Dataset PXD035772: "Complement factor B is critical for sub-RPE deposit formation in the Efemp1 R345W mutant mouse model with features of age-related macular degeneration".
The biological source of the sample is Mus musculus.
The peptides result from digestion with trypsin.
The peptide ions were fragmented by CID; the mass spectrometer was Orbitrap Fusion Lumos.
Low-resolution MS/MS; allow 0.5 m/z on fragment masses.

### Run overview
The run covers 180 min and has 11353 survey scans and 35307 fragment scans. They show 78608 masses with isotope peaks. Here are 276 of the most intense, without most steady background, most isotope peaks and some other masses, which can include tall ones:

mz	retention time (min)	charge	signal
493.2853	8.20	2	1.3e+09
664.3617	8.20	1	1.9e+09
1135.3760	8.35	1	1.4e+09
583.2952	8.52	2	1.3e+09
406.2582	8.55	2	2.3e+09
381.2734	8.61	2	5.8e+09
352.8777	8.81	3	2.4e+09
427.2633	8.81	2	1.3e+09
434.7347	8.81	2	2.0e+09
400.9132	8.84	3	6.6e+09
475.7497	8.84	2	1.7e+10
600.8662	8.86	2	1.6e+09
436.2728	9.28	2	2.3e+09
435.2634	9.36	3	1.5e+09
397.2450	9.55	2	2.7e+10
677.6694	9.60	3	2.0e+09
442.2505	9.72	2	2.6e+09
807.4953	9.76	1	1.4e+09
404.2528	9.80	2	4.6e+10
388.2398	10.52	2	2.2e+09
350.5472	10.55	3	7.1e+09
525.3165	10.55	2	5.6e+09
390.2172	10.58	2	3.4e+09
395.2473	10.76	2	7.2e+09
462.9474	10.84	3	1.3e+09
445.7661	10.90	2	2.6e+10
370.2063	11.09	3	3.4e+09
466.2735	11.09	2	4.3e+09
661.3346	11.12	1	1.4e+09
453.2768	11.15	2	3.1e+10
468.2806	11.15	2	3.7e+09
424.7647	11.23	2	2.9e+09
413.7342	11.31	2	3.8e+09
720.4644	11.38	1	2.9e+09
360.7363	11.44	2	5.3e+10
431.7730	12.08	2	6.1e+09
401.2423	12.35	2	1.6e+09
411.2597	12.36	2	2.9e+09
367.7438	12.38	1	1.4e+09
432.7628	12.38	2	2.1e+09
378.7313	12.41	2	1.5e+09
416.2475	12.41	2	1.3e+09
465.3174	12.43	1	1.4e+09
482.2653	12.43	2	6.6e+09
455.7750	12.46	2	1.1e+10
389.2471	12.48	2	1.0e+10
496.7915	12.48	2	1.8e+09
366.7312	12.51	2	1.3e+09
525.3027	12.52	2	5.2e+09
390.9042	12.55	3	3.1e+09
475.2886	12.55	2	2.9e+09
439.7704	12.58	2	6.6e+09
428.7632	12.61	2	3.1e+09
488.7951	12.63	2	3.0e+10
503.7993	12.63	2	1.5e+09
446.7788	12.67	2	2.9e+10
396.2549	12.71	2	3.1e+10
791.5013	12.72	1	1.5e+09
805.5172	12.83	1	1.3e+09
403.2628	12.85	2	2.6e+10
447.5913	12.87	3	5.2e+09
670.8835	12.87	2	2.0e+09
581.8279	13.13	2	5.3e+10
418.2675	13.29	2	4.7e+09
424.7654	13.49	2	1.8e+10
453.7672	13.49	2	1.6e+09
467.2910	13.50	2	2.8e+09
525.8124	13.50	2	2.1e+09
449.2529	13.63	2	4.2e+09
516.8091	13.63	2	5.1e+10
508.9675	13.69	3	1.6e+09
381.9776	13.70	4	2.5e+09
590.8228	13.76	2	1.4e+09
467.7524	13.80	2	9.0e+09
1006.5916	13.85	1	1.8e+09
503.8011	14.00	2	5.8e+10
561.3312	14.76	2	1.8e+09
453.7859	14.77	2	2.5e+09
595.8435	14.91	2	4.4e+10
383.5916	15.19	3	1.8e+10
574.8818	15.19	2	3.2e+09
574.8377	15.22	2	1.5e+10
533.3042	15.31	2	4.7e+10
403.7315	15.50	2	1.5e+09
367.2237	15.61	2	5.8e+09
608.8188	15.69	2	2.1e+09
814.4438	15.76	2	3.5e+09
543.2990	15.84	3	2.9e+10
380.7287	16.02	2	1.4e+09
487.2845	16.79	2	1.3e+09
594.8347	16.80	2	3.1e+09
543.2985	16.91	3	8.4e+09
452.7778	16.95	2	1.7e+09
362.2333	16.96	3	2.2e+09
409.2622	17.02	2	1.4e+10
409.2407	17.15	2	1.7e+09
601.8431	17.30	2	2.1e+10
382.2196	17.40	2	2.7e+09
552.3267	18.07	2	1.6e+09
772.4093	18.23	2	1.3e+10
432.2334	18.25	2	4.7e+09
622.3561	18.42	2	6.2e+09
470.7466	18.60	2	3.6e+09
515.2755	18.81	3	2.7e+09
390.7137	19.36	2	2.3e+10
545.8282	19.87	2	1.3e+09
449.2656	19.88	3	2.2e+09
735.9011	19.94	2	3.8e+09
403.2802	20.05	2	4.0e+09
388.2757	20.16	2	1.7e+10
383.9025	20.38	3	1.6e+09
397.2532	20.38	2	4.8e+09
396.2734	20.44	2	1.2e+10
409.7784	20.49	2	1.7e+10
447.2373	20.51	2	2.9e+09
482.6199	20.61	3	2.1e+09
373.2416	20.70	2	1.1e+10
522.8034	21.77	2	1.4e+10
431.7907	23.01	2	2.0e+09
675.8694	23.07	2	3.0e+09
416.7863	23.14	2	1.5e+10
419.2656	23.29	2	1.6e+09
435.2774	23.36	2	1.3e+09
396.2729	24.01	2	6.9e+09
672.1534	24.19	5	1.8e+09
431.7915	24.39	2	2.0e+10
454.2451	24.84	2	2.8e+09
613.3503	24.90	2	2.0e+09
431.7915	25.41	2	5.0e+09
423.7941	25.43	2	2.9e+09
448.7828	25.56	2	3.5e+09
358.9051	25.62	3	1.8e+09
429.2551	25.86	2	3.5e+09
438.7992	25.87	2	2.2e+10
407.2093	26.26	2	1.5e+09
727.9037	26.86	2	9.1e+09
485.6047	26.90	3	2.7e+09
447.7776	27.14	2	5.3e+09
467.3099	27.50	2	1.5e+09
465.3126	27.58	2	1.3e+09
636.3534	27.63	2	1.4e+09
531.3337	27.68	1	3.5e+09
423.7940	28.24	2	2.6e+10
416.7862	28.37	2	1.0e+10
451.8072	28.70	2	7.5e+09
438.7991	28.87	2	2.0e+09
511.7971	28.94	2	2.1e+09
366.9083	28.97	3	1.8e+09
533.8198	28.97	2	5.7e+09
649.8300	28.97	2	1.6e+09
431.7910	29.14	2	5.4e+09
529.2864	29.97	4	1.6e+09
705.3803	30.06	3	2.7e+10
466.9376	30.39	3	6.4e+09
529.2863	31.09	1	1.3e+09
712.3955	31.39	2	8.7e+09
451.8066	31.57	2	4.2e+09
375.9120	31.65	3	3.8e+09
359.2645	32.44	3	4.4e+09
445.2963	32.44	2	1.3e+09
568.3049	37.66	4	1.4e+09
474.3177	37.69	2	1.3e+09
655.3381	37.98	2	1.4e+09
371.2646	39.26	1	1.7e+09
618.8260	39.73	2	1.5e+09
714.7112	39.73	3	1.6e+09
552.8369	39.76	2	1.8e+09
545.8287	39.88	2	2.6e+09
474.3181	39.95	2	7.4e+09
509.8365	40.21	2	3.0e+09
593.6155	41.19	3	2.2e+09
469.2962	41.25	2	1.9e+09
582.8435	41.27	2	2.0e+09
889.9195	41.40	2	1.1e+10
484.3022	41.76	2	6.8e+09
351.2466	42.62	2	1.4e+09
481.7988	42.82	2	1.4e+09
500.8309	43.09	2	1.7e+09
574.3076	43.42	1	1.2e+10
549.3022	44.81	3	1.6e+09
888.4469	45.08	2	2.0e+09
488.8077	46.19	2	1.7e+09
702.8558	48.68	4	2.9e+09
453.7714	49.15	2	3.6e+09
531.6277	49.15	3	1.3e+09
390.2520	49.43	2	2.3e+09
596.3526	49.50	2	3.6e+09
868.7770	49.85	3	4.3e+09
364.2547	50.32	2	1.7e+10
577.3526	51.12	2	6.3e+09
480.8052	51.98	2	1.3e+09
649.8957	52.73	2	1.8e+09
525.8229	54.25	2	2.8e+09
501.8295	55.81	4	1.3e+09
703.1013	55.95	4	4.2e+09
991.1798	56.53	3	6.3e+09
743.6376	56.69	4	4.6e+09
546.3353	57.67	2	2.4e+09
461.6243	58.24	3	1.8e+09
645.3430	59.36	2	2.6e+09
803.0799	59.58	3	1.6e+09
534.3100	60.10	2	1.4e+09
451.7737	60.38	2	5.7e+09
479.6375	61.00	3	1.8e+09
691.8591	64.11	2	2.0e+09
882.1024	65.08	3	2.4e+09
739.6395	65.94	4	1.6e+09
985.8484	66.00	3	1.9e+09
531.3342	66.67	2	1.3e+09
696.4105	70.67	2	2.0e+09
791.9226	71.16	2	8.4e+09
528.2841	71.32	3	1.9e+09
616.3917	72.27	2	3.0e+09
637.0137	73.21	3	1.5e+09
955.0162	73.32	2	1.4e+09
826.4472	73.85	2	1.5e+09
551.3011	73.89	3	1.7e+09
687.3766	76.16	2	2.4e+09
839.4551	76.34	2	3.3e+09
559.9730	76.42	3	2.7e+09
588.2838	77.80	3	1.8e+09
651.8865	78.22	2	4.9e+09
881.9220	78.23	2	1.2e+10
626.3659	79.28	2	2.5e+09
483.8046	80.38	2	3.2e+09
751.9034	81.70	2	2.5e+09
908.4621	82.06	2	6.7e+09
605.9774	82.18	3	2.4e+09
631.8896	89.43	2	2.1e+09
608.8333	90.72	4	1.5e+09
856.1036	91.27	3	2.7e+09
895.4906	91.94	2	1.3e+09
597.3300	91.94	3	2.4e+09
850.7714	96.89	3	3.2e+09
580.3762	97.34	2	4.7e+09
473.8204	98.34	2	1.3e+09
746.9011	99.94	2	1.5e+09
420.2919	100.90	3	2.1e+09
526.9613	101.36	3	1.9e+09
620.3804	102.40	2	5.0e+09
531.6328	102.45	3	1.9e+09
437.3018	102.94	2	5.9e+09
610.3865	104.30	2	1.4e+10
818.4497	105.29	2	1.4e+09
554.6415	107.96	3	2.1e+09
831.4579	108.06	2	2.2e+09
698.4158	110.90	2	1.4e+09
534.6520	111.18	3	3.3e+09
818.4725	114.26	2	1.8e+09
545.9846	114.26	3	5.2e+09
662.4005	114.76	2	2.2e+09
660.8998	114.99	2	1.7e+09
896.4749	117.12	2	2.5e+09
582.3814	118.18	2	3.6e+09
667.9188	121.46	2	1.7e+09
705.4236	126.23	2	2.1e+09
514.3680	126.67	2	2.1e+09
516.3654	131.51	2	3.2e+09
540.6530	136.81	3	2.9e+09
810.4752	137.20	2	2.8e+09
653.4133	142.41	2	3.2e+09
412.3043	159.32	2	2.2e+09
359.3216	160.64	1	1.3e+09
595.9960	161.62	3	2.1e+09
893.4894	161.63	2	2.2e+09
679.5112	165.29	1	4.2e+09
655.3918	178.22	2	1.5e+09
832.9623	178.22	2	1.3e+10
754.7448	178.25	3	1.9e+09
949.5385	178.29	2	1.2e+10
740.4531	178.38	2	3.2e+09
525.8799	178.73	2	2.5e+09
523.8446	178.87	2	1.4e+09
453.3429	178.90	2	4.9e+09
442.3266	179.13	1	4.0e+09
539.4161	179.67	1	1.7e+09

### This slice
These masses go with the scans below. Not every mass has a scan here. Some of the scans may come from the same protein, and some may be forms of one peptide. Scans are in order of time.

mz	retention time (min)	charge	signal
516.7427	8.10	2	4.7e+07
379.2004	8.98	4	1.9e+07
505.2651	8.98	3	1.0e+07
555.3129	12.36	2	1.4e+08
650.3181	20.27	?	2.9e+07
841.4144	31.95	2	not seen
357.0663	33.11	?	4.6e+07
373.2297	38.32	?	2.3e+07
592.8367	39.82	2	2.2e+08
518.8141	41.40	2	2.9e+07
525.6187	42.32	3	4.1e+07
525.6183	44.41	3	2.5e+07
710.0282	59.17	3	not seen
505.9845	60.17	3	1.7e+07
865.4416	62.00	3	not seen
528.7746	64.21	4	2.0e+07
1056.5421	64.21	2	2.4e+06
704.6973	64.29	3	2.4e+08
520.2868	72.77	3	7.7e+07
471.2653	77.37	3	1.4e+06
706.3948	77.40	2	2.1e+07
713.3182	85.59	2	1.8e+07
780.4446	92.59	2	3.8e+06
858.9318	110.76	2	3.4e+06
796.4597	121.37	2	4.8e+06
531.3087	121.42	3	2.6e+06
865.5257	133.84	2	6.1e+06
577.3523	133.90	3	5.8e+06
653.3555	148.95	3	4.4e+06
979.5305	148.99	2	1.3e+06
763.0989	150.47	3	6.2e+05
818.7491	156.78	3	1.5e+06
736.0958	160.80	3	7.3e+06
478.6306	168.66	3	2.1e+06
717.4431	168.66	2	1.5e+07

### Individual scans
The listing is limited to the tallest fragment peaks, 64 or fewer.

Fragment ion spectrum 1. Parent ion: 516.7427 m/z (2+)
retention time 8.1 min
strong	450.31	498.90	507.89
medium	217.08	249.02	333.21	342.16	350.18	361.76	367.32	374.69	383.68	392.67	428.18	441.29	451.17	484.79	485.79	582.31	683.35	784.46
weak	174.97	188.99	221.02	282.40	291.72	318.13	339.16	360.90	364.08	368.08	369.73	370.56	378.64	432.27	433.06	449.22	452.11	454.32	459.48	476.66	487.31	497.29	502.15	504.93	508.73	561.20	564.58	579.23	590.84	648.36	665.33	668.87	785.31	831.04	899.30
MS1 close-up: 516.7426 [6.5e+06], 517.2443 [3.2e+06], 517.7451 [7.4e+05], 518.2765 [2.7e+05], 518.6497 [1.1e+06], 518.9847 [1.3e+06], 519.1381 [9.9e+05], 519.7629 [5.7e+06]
Possible sequences: {"(tmt)-HSQTTDD": "99%"}
Assignments:
  249.02 y2
  333.21 b4-18(2+) or y3-17
  342.16 b4(2+)
  350.18 y3
  367.32 b1
  383.68 b5-18(2+)
  392.67 b5(2+)
  441.29 b6-18(2+)
  450.31 b6(2+)
  454.32 b2
  507.89 prec-18(2+)
  582.31 b3
  648.36 y6-18
  665.33 b4-18
  683.35 b4
  784.46 b5
  785.31 b5+i

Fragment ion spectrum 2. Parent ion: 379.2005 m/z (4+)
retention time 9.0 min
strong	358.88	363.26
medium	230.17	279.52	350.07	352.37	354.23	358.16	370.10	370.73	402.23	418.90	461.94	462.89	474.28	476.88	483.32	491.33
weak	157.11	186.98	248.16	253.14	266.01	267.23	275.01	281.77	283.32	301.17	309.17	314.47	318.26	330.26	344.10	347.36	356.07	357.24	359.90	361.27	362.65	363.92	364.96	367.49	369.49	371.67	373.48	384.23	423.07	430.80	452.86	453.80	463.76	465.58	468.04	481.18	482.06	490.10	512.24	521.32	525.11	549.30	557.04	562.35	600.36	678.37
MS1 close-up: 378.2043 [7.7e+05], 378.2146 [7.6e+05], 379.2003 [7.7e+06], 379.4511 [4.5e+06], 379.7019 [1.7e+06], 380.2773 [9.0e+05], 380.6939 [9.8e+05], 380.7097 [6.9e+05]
Possible sequences: {"(tmt)-ATM(ox)EHHADK(tmt)": "99%"}
Assignments:
  279.52 y5(3+)
  301.17 b1
  350.07 y4(2+)
  402.23 b2
  476.88 b6(2+)
  483.32 y6(2+)
  491.33 y2
  521.32 a3
  549.30 b3
  562.35 y3

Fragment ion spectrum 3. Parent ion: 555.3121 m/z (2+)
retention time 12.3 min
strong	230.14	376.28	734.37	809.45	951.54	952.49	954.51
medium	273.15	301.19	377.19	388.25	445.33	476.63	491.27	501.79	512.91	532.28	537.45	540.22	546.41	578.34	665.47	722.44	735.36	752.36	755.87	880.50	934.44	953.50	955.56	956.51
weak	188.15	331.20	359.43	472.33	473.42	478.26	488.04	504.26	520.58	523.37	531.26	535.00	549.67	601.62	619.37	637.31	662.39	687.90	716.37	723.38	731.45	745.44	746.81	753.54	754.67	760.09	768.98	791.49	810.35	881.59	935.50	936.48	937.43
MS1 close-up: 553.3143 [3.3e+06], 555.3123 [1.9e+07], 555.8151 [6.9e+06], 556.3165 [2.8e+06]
Possible sequences: {"(tmt)-ASGSSDK(tmt)": "99%"}
Assignments:
  273.15 a1
  301.19 b1
  376.28 y1
  377.19 y1+i
  388.25 b2
  445.33 b3
  491.27 y2
  504.26 a4
  532.28 b4
  546.41 prec-18(2+)
  578.34 y3
  619.37 b5
  665.47 y4
  716.37 b6-18
  722.44 y5
  723.38 y5+i
  734.37 b6
  735.36 b6+i
  791.49 y6-18
  809.45 y6
  810.35 y6+i

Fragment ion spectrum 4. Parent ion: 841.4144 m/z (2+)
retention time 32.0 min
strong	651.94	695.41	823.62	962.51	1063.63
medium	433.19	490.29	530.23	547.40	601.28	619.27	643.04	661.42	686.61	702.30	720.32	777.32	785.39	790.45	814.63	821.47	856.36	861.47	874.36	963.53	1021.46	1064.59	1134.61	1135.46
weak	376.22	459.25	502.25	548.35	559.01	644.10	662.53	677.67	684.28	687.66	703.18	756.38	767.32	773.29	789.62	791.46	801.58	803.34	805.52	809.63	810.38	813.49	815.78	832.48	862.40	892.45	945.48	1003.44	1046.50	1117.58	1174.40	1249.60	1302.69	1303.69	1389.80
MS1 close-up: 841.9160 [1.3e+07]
Possible sequences: {"EYSPAATTAENGGGK(tmt)": "99%"}
Assignments:
  376.22 y1
  433.19 y2
  459.25 b4-18
  490.29 y3
  530.23 b5-18
  547.40 y4
  601.28 b6-18
  619.27 b6
  643.04 y12-18(2+)
  651.94 y12(2+)
  661.42 y5
  662.53 y5+i
  686.61 y13-18(2+)
  695.41 y13(2+)
  702.30 b7-18
  703.18 b7-18+i
  720.32 b7
  790.45 y6
  791.46 y6+i
  803.34 b8-18
  821.47 b8
  832.48 prec-18(2+)
  861.47 y7
  862.40 y7+i
  874.36 b9-18
  892.45 b9
  945.48 y8-17
  962.51 y8
  963.53 y8+i
  1003.44 b10-18
  1021.46 b10
  1046.50 y9-17
  1063.63 y9
  1064.59 y9+i
  1134.61 y10
  1135.46 b11
  1249.60 b13
  1302.69 y12
  1303.69 y12+i

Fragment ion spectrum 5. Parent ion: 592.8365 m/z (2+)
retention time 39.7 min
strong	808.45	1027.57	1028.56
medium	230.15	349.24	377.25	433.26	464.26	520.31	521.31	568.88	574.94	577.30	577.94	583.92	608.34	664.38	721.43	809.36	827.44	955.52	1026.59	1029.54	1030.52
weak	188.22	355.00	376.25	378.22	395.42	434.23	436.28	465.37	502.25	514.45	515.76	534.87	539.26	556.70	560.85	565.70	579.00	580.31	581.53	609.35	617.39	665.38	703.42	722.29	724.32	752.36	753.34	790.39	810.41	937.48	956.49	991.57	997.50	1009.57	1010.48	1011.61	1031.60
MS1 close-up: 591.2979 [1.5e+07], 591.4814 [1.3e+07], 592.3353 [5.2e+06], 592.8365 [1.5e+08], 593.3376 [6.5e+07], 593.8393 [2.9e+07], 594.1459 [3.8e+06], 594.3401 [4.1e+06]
Possible sequences: {"(tmt)-FSGSGSGK(tmt)": "99%"}
Assignments:
  349.24 a1
  376.25 y1
  377.25 b1
  378.22 b1+i
  433.26 y2
  434.23 y2+i
  436.28 a2
  464.26 b2
  465.37 b2+i
  520.31 y3
  521.31 b3
  577.30 y4
  580.31 a4
  583.92 prec-18(2+)
  608.34 b4
  609.35 b4+i
  664.38 y5
  665.38 b5
  721.43 y6
  722.29 y6+i
  752.36 b6
  753.34 b6+i
  790.39 y7-18
  808.45 y7

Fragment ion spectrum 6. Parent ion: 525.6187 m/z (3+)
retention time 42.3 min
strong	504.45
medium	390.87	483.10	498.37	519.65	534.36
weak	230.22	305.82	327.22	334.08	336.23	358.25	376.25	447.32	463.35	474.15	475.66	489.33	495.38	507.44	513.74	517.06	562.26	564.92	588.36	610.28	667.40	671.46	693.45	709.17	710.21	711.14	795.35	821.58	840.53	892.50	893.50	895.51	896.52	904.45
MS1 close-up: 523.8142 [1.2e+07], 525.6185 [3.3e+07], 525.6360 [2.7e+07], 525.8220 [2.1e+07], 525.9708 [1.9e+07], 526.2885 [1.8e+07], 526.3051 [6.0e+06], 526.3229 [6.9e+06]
Possible sequences: {"(tmt)-AM(ox)AM(ox)ELGPHK(tmt)": "90%"}
Assignments:
  305.82 y3(2+)
  376.25 y1
  390.87 y5(2+)
  483.10 b7(2+)
  519.65 prec-18(3+)
  795.35 b5
  892.50 y6-17

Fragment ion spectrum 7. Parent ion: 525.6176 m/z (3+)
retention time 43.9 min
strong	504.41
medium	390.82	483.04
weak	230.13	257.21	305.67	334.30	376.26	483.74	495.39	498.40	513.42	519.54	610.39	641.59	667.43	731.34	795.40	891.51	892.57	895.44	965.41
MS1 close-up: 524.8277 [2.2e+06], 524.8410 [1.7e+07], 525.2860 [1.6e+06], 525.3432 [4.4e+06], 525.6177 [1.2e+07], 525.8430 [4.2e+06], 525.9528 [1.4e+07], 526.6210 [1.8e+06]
Same precursor as scan 6, but 2 min later. The peaks in common include scan 6's b5, b7(2+), y1, y3(2+) and y5(2+).
Possible sequences: {"(tmt)-AM(ox)AM(ox)ELGPHK(tmt)": "90%"}
Assignments:
  305.67 y3(2+)
  334.30 y4(2+)
  376.26 y1
  390.82 y5(2+)
  483.04 b7(2+)
  495.39 y2-18
  610.39 y3
  667.43 y4
  795.40 b5

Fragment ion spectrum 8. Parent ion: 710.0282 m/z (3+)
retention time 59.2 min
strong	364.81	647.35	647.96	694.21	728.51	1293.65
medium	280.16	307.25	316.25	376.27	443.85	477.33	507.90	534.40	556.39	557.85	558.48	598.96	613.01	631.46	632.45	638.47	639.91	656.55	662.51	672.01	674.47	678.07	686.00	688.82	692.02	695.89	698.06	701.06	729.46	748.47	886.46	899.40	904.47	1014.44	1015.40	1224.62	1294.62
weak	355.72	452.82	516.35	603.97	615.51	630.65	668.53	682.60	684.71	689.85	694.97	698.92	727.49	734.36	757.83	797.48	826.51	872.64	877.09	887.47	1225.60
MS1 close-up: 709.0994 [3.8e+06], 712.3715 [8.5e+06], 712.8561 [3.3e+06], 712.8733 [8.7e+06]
Possible sequences: {"(tmt)-HSQTTDDPLC(cam)PP(ox)GTK(tmt)": "70%", "(tmt)-HSQTTDDPLC(cam)P(ox)PGTK(tmt)": "5%"}
Assignments (first sequence):
  376.27 y1
  452.82 y6(2+)
  477.33 y2
  507.90 b7(2+)
  516.35 y3-18
  534.40 y3
  556.39 b8(2+)
  557.85 y8(2+)
  613.01 b9(2+)
  615.51 y9(2+)
  647.35 y4
  727.49 y5-17
  826.51 b13(2+)
  877.09 b14(2+)
  886.46 y6-18
  899.40 b6
  904.47 y6
  1014.44 b7
  1015.40 b7+i
  1224.62 b9
  1225.60 b9+i

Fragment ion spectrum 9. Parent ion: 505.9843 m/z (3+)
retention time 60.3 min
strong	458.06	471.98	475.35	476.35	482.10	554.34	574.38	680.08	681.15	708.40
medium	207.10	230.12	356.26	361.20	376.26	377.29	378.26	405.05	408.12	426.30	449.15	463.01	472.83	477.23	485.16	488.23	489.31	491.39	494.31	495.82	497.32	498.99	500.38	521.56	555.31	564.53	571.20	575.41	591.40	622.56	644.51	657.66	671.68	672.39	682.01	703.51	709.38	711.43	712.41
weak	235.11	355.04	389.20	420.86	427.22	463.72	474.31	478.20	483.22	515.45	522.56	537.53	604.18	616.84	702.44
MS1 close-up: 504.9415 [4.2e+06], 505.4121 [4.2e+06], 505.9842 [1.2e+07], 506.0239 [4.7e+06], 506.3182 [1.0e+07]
Possible sequences: {"(tmt)-PVQPGPHVVK(tmt)": "99%"}
Assignments:
  376.26 y1
  405.05 y5(2+)
  426.30 b2
  471.98 b7(2+)
  475.35 y2
  482.10 y7(2+)
  521.56 b8(2+)
  554.34 b3
  574.38 y3
  708.40 b5
  709.38 b5+i
  711.43 y4

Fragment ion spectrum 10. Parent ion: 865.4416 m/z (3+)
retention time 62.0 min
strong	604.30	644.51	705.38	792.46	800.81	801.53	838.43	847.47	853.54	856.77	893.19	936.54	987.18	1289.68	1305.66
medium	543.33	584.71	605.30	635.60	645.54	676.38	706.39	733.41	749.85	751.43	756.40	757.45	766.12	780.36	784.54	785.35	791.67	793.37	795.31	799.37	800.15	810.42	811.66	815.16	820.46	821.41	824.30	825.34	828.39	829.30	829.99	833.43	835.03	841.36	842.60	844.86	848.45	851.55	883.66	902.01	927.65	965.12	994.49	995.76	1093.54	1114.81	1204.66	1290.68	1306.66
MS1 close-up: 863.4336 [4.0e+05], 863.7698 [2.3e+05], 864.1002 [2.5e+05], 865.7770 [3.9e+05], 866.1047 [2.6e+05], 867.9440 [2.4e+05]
Possible sequences: {"(tmt)-GTSSNPQTTTTPVVTTSTPSASSR": "90%"}
Assignments:
  604.30 y6
  605.30 y6+i
  676.38 b5
  705.38 y7
  706.39 y7+i
  751.43 b13(2+)
  756.40 b6-17
  792.46 y8
  793.37 y8+i
  800.81 b14(2+)
  842.60 b15-18(2+)
  847.47 y17(2+)
  851.55 b15(2+)
  893.19 b16-18(2+)
  902.01 b16(2+)
  936.54 b17-18(2+)
  987.18 b18-18(2+)
  994.49 y10
  1093.54 y11
  1204.66 b10
  1289.68 y13
  1290.68 y13+i
  1305.66 b11
  1306.66 b11+i

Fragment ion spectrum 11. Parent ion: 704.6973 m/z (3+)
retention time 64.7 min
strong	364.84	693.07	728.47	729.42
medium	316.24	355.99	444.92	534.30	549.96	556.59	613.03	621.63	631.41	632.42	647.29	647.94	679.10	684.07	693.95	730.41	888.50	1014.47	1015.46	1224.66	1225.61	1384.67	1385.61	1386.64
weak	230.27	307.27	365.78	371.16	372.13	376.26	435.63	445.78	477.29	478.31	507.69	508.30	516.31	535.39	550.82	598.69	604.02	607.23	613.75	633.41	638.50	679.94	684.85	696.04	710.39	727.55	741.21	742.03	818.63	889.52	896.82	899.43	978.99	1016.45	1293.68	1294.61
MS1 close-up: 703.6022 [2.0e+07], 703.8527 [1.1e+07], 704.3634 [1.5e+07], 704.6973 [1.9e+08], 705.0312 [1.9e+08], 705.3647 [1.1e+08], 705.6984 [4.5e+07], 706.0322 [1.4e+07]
Possible sequences: {"(tmt)-HSQTTDDPLC(cam)PPGTK(tmt)": "99%"}
Assignments:
  316.24 y4(2+)
  364.84 y5(2+)
  376.26 y1
  444.92 y6(2+)
  477.29 y2
  478.31 y2+i
  507.69 b7(2+)
  516.31 y3-18
  534.30 y3
  535.39 y3+i
  549.96 y8(2+)
  613.03 b9(2+)
  631.41 y4
  632.42 y4+i
  693.07 b10(2+)
  728.47 y5
  729.42 y5+i
  818.63 b13(2+)
  888.50 y6
  899.43 b6
  1014.47 b7
  1015.46 b7+i
  1224.66 b9
  1384.67 b10
  1385.61 b10+i

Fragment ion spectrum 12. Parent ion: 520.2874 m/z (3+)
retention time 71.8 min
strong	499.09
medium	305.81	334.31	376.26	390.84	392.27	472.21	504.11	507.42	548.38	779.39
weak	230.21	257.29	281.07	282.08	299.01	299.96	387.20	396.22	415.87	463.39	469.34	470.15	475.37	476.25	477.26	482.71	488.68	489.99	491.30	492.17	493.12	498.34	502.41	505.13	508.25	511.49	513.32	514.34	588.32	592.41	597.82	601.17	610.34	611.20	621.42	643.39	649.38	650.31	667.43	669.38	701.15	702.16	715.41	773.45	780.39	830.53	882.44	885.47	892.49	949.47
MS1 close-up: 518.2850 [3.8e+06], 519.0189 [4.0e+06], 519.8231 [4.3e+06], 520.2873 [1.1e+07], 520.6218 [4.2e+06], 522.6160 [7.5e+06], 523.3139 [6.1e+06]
Against scan 7, this peptide measures about 15.99 Da lighter. Shared peaks include scan 7's y1, y3, y3(2+), y4, y4(2+) and y5(2+). Moved by the same mass: that scan's b5 to 779.39.
Possible sequences: {"(tmt)-AM(ox)AMELGPHK(tmt)": "65%", "(tmt)-AMAM(ox)ELGPHK(tmt)": "30%"}
Assignments (first sequence):
  257.29 y2(2+)
  305.81 y3(2+)
  334.31 y4(2+)
  376.26 y1
  390.84 y5(2+)
  513.32 y2
  610.34 y3
  611.20 y3+i
  667.43 y4
  779.39 b5
  949.47 b7

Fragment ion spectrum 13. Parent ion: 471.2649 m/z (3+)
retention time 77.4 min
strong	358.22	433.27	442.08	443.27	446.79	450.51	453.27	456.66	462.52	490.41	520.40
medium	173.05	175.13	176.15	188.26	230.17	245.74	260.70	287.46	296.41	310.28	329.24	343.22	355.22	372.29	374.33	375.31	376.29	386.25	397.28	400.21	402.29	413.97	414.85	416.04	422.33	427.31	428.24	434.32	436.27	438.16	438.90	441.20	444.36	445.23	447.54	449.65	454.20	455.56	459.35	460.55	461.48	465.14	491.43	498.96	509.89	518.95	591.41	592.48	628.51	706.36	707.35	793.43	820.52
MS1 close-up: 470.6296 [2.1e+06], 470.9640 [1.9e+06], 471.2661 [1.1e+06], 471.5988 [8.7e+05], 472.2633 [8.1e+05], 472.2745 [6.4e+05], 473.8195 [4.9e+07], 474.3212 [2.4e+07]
Possible sequences: {"(tmt)-DGYVEVSGK(tmt)": "90%"}
Assignments:
  260.70 y3(2+)
  310.28 y4(2+)
  358.22 y1-18
  374.33 a2
  376.29 y1
  397.28 b5(2+)
  402.29 b2
  433.27 y2
  434.32 y2+i
  446.79 b6(2+)
  490.41 b7(2+)
  509.89 b8-18(2+)
  518.95 b8(2+)
  520.40 y3
  793.43 b5

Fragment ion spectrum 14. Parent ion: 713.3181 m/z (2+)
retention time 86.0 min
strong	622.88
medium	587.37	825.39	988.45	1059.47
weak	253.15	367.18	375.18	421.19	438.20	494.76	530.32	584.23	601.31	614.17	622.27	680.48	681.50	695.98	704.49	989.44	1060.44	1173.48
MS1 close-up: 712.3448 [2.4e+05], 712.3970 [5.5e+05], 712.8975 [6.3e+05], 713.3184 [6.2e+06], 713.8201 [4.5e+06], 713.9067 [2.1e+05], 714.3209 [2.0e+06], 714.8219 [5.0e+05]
Possible sequences: {"(tmt)-GTC(cam)NYYANAY": "90%"}
Assignments:
  253.15 y2
  367.18 y3
  421.19 y4-17
  438.20 y4
  530.32 b3-18
  584.23 y5-17
  601.31 y5
  704.49 prec-18(2+)
  825.39 b5
  988.45 b6
  989.44 b6+i
  1059.47 b7
  1060.44 b7+i
  1173.48 b8

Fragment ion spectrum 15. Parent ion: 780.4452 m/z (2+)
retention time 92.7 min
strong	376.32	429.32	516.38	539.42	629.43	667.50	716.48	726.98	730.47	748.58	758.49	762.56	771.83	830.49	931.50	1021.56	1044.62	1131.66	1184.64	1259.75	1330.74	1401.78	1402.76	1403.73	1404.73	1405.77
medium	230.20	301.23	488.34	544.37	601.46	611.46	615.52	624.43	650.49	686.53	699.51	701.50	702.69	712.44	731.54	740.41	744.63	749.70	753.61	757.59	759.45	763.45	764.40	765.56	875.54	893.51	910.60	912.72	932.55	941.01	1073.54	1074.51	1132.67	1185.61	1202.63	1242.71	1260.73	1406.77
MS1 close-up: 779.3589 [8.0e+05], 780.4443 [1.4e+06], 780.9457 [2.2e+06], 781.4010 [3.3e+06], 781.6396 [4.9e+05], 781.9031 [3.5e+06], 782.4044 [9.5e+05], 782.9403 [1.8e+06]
Possible sequences: {"(tmt)-AQSLTYQYK(tmt)": "99%"}
Assignments:
  301.23 b1
  376.32 y1
  429.32 b2
  488.34 a3
  516.38 b3
  539.42 y2
  601.46 a4
  611.46 b4-18
  629.43 b4
  650.49 y3-17
  667.50 y3
  712.44 b5-18
  730.47 b5
  731.54 b5+i
  771.83 prec-18(2+)
  830.49 y4
  875.54 b6-18
  893.51 b6
  931.50 y5
  932.55 y5+i
  1021.56 b7
  1044.62 y6
  1131.66 y7
  1132.67 y7+i
  1184.64 b8
  1185.61 b8+i
  1242.71 y8-17
  1259.75 y8
  1260.73 y8+i

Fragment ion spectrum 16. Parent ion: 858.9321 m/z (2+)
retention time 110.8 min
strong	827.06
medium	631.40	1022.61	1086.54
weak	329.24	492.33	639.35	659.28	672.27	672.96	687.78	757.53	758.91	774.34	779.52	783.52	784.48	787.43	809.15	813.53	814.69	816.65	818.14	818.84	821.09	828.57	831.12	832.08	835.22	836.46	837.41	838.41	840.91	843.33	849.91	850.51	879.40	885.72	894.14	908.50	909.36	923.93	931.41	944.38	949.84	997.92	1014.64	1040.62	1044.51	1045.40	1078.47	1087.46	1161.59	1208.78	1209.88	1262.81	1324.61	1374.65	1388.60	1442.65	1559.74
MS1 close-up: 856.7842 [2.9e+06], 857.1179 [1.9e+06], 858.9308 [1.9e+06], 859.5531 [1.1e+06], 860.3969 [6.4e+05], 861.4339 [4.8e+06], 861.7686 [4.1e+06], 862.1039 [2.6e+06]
Possible sequences: {"(tmt)-VYFGM(ox)QDGSVNVR": "90%"}
Assignments:
  631.40 y6
  1086.54 b7
  1087.46 b7+i
  1388.60 y12

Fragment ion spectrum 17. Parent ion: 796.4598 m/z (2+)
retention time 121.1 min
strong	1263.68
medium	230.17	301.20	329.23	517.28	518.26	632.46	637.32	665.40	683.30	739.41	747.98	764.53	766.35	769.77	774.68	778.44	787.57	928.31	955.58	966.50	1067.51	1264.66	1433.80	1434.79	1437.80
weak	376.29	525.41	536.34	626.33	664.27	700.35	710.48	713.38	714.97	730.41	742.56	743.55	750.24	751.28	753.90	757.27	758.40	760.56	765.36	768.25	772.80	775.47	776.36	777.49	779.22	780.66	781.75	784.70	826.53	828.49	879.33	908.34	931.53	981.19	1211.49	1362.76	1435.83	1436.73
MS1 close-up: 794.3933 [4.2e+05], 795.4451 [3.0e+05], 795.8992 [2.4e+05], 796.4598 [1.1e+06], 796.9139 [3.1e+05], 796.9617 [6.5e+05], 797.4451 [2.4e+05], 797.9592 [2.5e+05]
Possible sequences: {"(tmt)-VPVTSLETC(cam)K(tmt)": "99%"}
Assignments:
  301.20 a1
  329.23 b1
  376.29 y1
  518.26 y2-18
  525.41 b3
  536.34 y2
  626.33 b4
  632.46 y9(2+)
  637.32 y3
  713.38 b5
  766.35 y4
  787.57 prec-18(2+)
  826.53 b6
  955.58 b7
  966.50 y6
  1067.51 y7
  1263.68 y9
  1264.66 y9+i

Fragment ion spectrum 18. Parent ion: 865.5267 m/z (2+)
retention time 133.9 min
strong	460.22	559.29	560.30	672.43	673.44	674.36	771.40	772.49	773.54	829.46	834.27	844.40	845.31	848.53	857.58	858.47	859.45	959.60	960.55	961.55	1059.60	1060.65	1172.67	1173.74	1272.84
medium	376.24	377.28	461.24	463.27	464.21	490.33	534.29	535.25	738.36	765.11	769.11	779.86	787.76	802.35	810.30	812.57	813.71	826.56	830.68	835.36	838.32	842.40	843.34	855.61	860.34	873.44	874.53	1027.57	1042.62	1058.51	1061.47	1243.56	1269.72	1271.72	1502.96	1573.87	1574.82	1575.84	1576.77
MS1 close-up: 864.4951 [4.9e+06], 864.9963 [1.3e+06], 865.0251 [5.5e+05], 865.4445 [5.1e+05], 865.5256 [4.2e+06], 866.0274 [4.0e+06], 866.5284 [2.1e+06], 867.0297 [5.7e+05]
Possible sequences: {"(tmt)-TEVLVTPAGVASK(tmt)": "99%"}
Assignments:
  376.24 y1
  460.22 b2
  463.27 y2
  534.29 y3
  559.29 b3
  672.43 b4
  771.40 b5
  858.47 y7
  959.60 y8
  1058.51 y9

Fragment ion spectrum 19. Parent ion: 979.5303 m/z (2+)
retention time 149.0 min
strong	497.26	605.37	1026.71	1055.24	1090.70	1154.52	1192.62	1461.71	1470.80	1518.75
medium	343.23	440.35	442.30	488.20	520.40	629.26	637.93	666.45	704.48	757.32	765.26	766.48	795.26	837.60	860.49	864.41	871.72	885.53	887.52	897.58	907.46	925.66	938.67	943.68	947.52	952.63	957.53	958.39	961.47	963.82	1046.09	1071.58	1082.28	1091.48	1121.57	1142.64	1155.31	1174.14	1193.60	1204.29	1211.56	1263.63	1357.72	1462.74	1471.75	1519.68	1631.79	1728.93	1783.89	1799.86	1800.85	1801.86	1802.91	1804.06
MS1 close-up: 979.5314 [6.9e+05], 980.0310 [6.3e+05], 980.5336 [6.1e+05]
Possible sequences: {"(tmt)-PLGPTAAFSASQIPSER": "99%"}
Assignments:
  440.35 b2
  488.20 y4
  497.26 b3
  766.48 b6
  837.60 b7
  887.52 y8
  1071.58 b9
  1121.57 y10
  1142.64 b10
  1192.62 y11
  1193.60 y11+i
  1211.56 b11-18
  1263.63 y12
  1357.72 b12
  1461.71 y14
  1462.74 y14+i
  1470.80 b13
  1471.75 b13+i
  1518.75 y15
  1519.68 y15+i
  1631.79 y16
  1783.89 b16

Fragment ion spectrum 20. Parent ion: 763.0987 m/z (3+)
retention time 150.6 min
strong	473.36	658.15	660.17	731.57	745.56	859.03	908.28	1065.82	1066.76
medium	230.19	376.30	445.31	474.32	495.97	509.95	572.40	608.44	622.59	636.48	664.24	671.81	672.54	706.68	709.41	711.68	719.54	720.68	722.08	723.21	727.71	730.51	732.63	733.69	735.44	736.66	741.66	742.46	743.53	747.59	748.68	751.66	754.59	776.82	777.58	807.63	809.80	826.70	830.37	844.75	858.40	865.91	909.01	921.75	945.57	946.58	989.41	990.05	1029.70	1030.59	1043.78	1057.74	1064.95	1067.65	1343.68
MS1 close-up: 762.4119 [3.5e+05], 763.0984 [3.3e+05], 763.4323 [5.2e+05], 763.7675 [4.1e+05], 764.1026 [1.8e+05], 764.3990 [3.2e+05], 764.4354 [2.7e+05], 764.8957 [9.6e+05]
Possible sequences: {"(tmt)-SEW(kyn)PREPQVPLYVPK(tmt)": "90%"}
Assignments:
  376.30 y1
  445.31 b5(2+)
  473.36 y2
  474.32 y2+i
  509.95 b6(2+)
  572.40 y3
  622.59 b8(2+)
  636.48 b3
  658.15 y14(3+)
  671.81 b9(2+)
  720.68 b10(2+)
  735.44 y4
  776.82 b11(2+)
  826.70 y12(2+)
  858.40 b12(2+)
  908.28 b13(2+)
  921.75 y13(2+)
  945.57 y6

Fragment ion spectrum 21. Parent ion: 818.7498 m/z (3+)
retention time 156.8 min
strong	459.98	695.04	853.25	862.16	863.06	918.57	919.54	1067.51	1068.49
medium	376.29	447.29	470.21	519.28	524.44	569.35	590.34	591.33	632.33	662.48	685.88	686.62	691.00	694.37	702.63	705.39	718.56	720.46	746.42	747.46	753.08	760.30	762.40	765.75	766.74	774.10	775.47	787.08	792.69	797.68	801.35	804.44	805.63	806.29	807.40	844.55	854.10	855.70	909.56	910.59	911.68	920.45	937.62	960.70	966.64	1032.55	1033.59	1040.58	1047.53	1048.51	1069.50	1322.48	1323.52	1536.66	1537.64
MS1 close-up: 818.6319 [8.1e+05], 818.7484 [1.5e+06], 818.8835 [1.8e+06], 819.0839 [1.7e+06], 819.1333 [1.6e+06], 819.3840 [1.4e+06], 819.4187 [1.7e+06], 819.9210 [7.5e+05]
Possible sequences: {"(tmt)-M(ox)ASNIFGTPEENPPSW(kyn)AK(tmt)": "45%"}
Assignments:
  376.29 y1
  447.29 y2
  459.98 y6(2+)
  632.33 b4-17
  694.37 y10(2+)
  762.40 b5
  804.44 y5-17
  909.56 b6 or b15(2+)
  918.57 y6
  960.70 y15(2+)
  966.64 b7
  1032.55 y7
  1067.51 b8
  1068.49 b8+i
  1536.66 b12
  1537.64 b12+i

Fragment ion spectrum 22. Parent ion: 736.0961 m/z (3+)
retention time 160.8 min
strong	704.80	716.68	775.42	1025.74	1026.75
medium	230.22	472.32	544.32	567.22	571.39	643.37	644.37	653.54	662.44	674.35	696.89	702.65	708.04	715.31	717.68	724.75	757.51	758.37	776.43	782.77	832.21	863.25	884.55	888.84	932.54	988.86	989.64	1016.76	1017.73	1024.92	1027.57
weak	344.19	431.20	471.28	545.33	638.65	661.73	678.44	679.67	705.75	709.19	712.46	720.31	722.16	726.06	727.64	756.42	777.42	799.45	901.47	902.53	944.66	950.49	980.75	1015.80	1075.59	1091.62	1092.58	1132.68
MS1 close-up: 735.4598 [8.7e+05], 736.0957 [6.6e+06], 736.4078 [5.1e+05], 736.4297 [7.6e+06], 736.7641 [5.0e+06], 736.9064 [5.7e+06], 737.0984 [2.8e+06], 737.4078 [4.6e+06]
Possible sequences: {"(tmt)-NSLVLQW(kyn)K(tmt)PPVYSGR": "90%"}
Assignments:
  344.19 b1
  431.20 b2
  544.32 b3
  545.33 b3+i
  643.37 b4
  644.37 b4+i
  678.44 y6
  716.68 b8(2+)
  726.06 y10(2+)
  775.42 y7
  776.43 y7+i
  782.77 y11(2+)
  832.21 y12(2+)
  863.25 b11(2+)
  884.55 b6
  888.84 y13(2+)
  944.66 b12(2+)
  1016.76 b14(2+)
  1132.68 y8

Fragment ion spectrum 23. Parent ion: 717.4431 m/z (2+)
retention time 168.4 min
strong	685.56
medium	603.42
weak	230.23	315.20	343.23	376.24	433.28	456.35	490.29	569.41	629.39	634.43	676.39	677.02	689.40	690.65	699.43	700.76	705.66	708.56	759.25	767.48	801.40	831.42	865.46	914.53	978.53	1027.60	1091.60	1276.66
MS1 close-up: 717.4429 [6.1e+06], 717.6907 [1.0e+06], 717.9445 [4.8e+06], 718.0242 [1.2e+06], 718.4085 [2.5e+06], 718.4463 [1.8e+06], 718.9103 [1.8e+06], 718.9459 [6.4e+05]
Possible sequences: {"(tmt)-ILLM(ox)DLNK(tmt)": "99%"}
Assignments:
  315.20 a1
  343.23 b1
  376.24 y1
  456.35 b2
  490.29 y2
  569.41 b3
  603.42 y3
  708.56 prec-18(2+)
  831.42 b5
  1091.60 y7

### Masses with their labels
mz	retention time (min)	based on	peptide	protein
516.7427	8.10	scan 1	(tmt)-HSQTTDD	Col4a1
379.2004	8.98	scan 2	(tmt)-ATM(ox)EHHADK(tmt)	Pdk1
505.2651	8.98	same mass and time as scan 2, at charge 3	(tmt)-ATM(ox)EHHADK(tmt)	Pdk1
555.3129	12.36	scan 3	(tmt)-ASGSSDK(tmt)	Wdr7
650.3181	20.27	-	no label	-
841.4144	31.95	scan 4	EYSPAATTAENGGGK(tmt)	Atp1a2
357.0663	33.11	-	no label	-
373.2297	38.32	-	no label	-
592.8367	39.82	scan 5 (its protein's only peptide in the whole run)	(tmt)-FSGSGSGK(tmt)	scFv 6H8 (rests on one peptide)
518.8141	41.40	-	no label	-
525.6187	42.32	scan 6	(tmt)-AM(ox)AM(ox)ELGPHK(tmt)	Cbr2
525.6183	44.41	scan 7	(tmt)-AM(ox)AM(ox)ELGPHK(tmt)	Cbr2
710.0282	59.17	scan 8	(tmt)-HSQTTDDPLC(cam)PP(ox)GTK(tmt) (uncertain)	Col4a1, if the peptide is right
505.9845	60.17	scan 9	(tmt)-PVQPGPHVVK(tmt)	Flnb
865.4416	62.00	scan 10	(tmt)-GTSSNPQTTTTPVVTTSTPSASSR	Muc4
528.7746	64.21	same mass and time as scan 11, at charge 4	(tmt)-HSQTTDDPLC(cam)PPGTK(tmt)	Col4a1
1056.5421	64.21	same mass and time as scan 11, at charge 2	(tmt)-HSQTTDDPLC(cam)PPGTK(tmt)	Col4a1
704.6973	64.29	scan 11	(tmt)-HSQTTDDPLC(cam)PPGTK(tmt)	Col4a1
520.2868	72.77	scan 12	(tmt)-AM(ox)AMELGPHK(tmt) (site uncertain)	Cbr2
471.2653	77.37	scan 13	(tmt)-DGYVEVSGK(tmt)	Hspb8
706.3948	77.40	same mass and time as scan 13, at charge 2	(tmt)-DGYVEVSGK(tmt)	Hspb8
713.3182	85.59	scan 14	(tmt)-GTC(cam)NYYANAY	Col4a1
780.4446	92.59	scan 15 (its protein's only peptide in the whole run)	(tmt)-AQSLTYQYK(tmt)	Elp6 (rests on one peptide)
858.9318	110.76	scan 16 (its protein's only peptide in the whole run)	(tmt)-VYFGM(ox)QDGSVNVR	Rpia (rests on one peptide)
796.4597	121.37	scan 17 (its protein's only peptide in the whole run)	(tmt)-VPVTSLETC(cam)K(tmt)	C1s1 (or a close relative) (rests on one peptide)
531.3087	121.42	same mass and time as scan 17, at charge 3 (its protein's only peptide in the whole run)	(tmt)-VPVTSLETC(cam)K(tmt)	C1s1 (or a close relative) (rests on one peptide)
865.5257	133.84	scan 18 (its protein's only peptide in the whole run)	(tmt)-TEVLVTPAGVASK(tmt)	Lad1 (rests on one peptide)
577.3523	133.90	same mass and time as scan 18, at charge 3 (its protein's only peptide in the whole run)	(tmt)-TEVLVTPAGVASK(tmt)	Lad1 (rests on one peptide)
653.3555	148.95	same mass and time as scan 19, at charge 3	(tmt)-PLGPTAAFSASQIPSER	Pip5k1c
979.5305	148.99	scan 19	(tmt)-PLGPTAAFSASQIPSER	Pip5k1c
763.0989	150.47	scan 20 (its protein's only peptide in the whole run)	(tmt)-SEW(kyn)PREPQVPLYVPK(tmt)	Eps8l2 (rests on one peptide)
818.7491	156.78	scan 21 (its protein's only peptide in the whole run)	(tmt)-M(ox)ASNIFGTPEENPPSW(kyn)AK(tmt) (only a guess)	Jpt1, if the peptide is right (rests on one peptide)
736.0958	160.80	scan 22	(tmt)-NSLVLQW(kyn)K(tmt)PPVYSGR	Myom1
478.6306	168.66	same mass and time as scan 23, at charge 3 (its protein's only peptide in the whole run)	(tmt)-ILLM(ox)DLNK(tmt)	Pon1 (rests on one peptide)
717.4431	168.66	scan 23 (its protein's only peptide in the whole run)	(tmt)-ILLM(ox)DLNK(tmt)	Pon1 (rests on one peptide)

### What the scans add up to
- Scans 1, 11 and 14: 3 peptides of Collagen alpha-1(IV) chain (Col4a1, P02463). These scans cover residues 1451-1465 and 1620-1629 of its 1669 residues. Scan 8 may belong here too.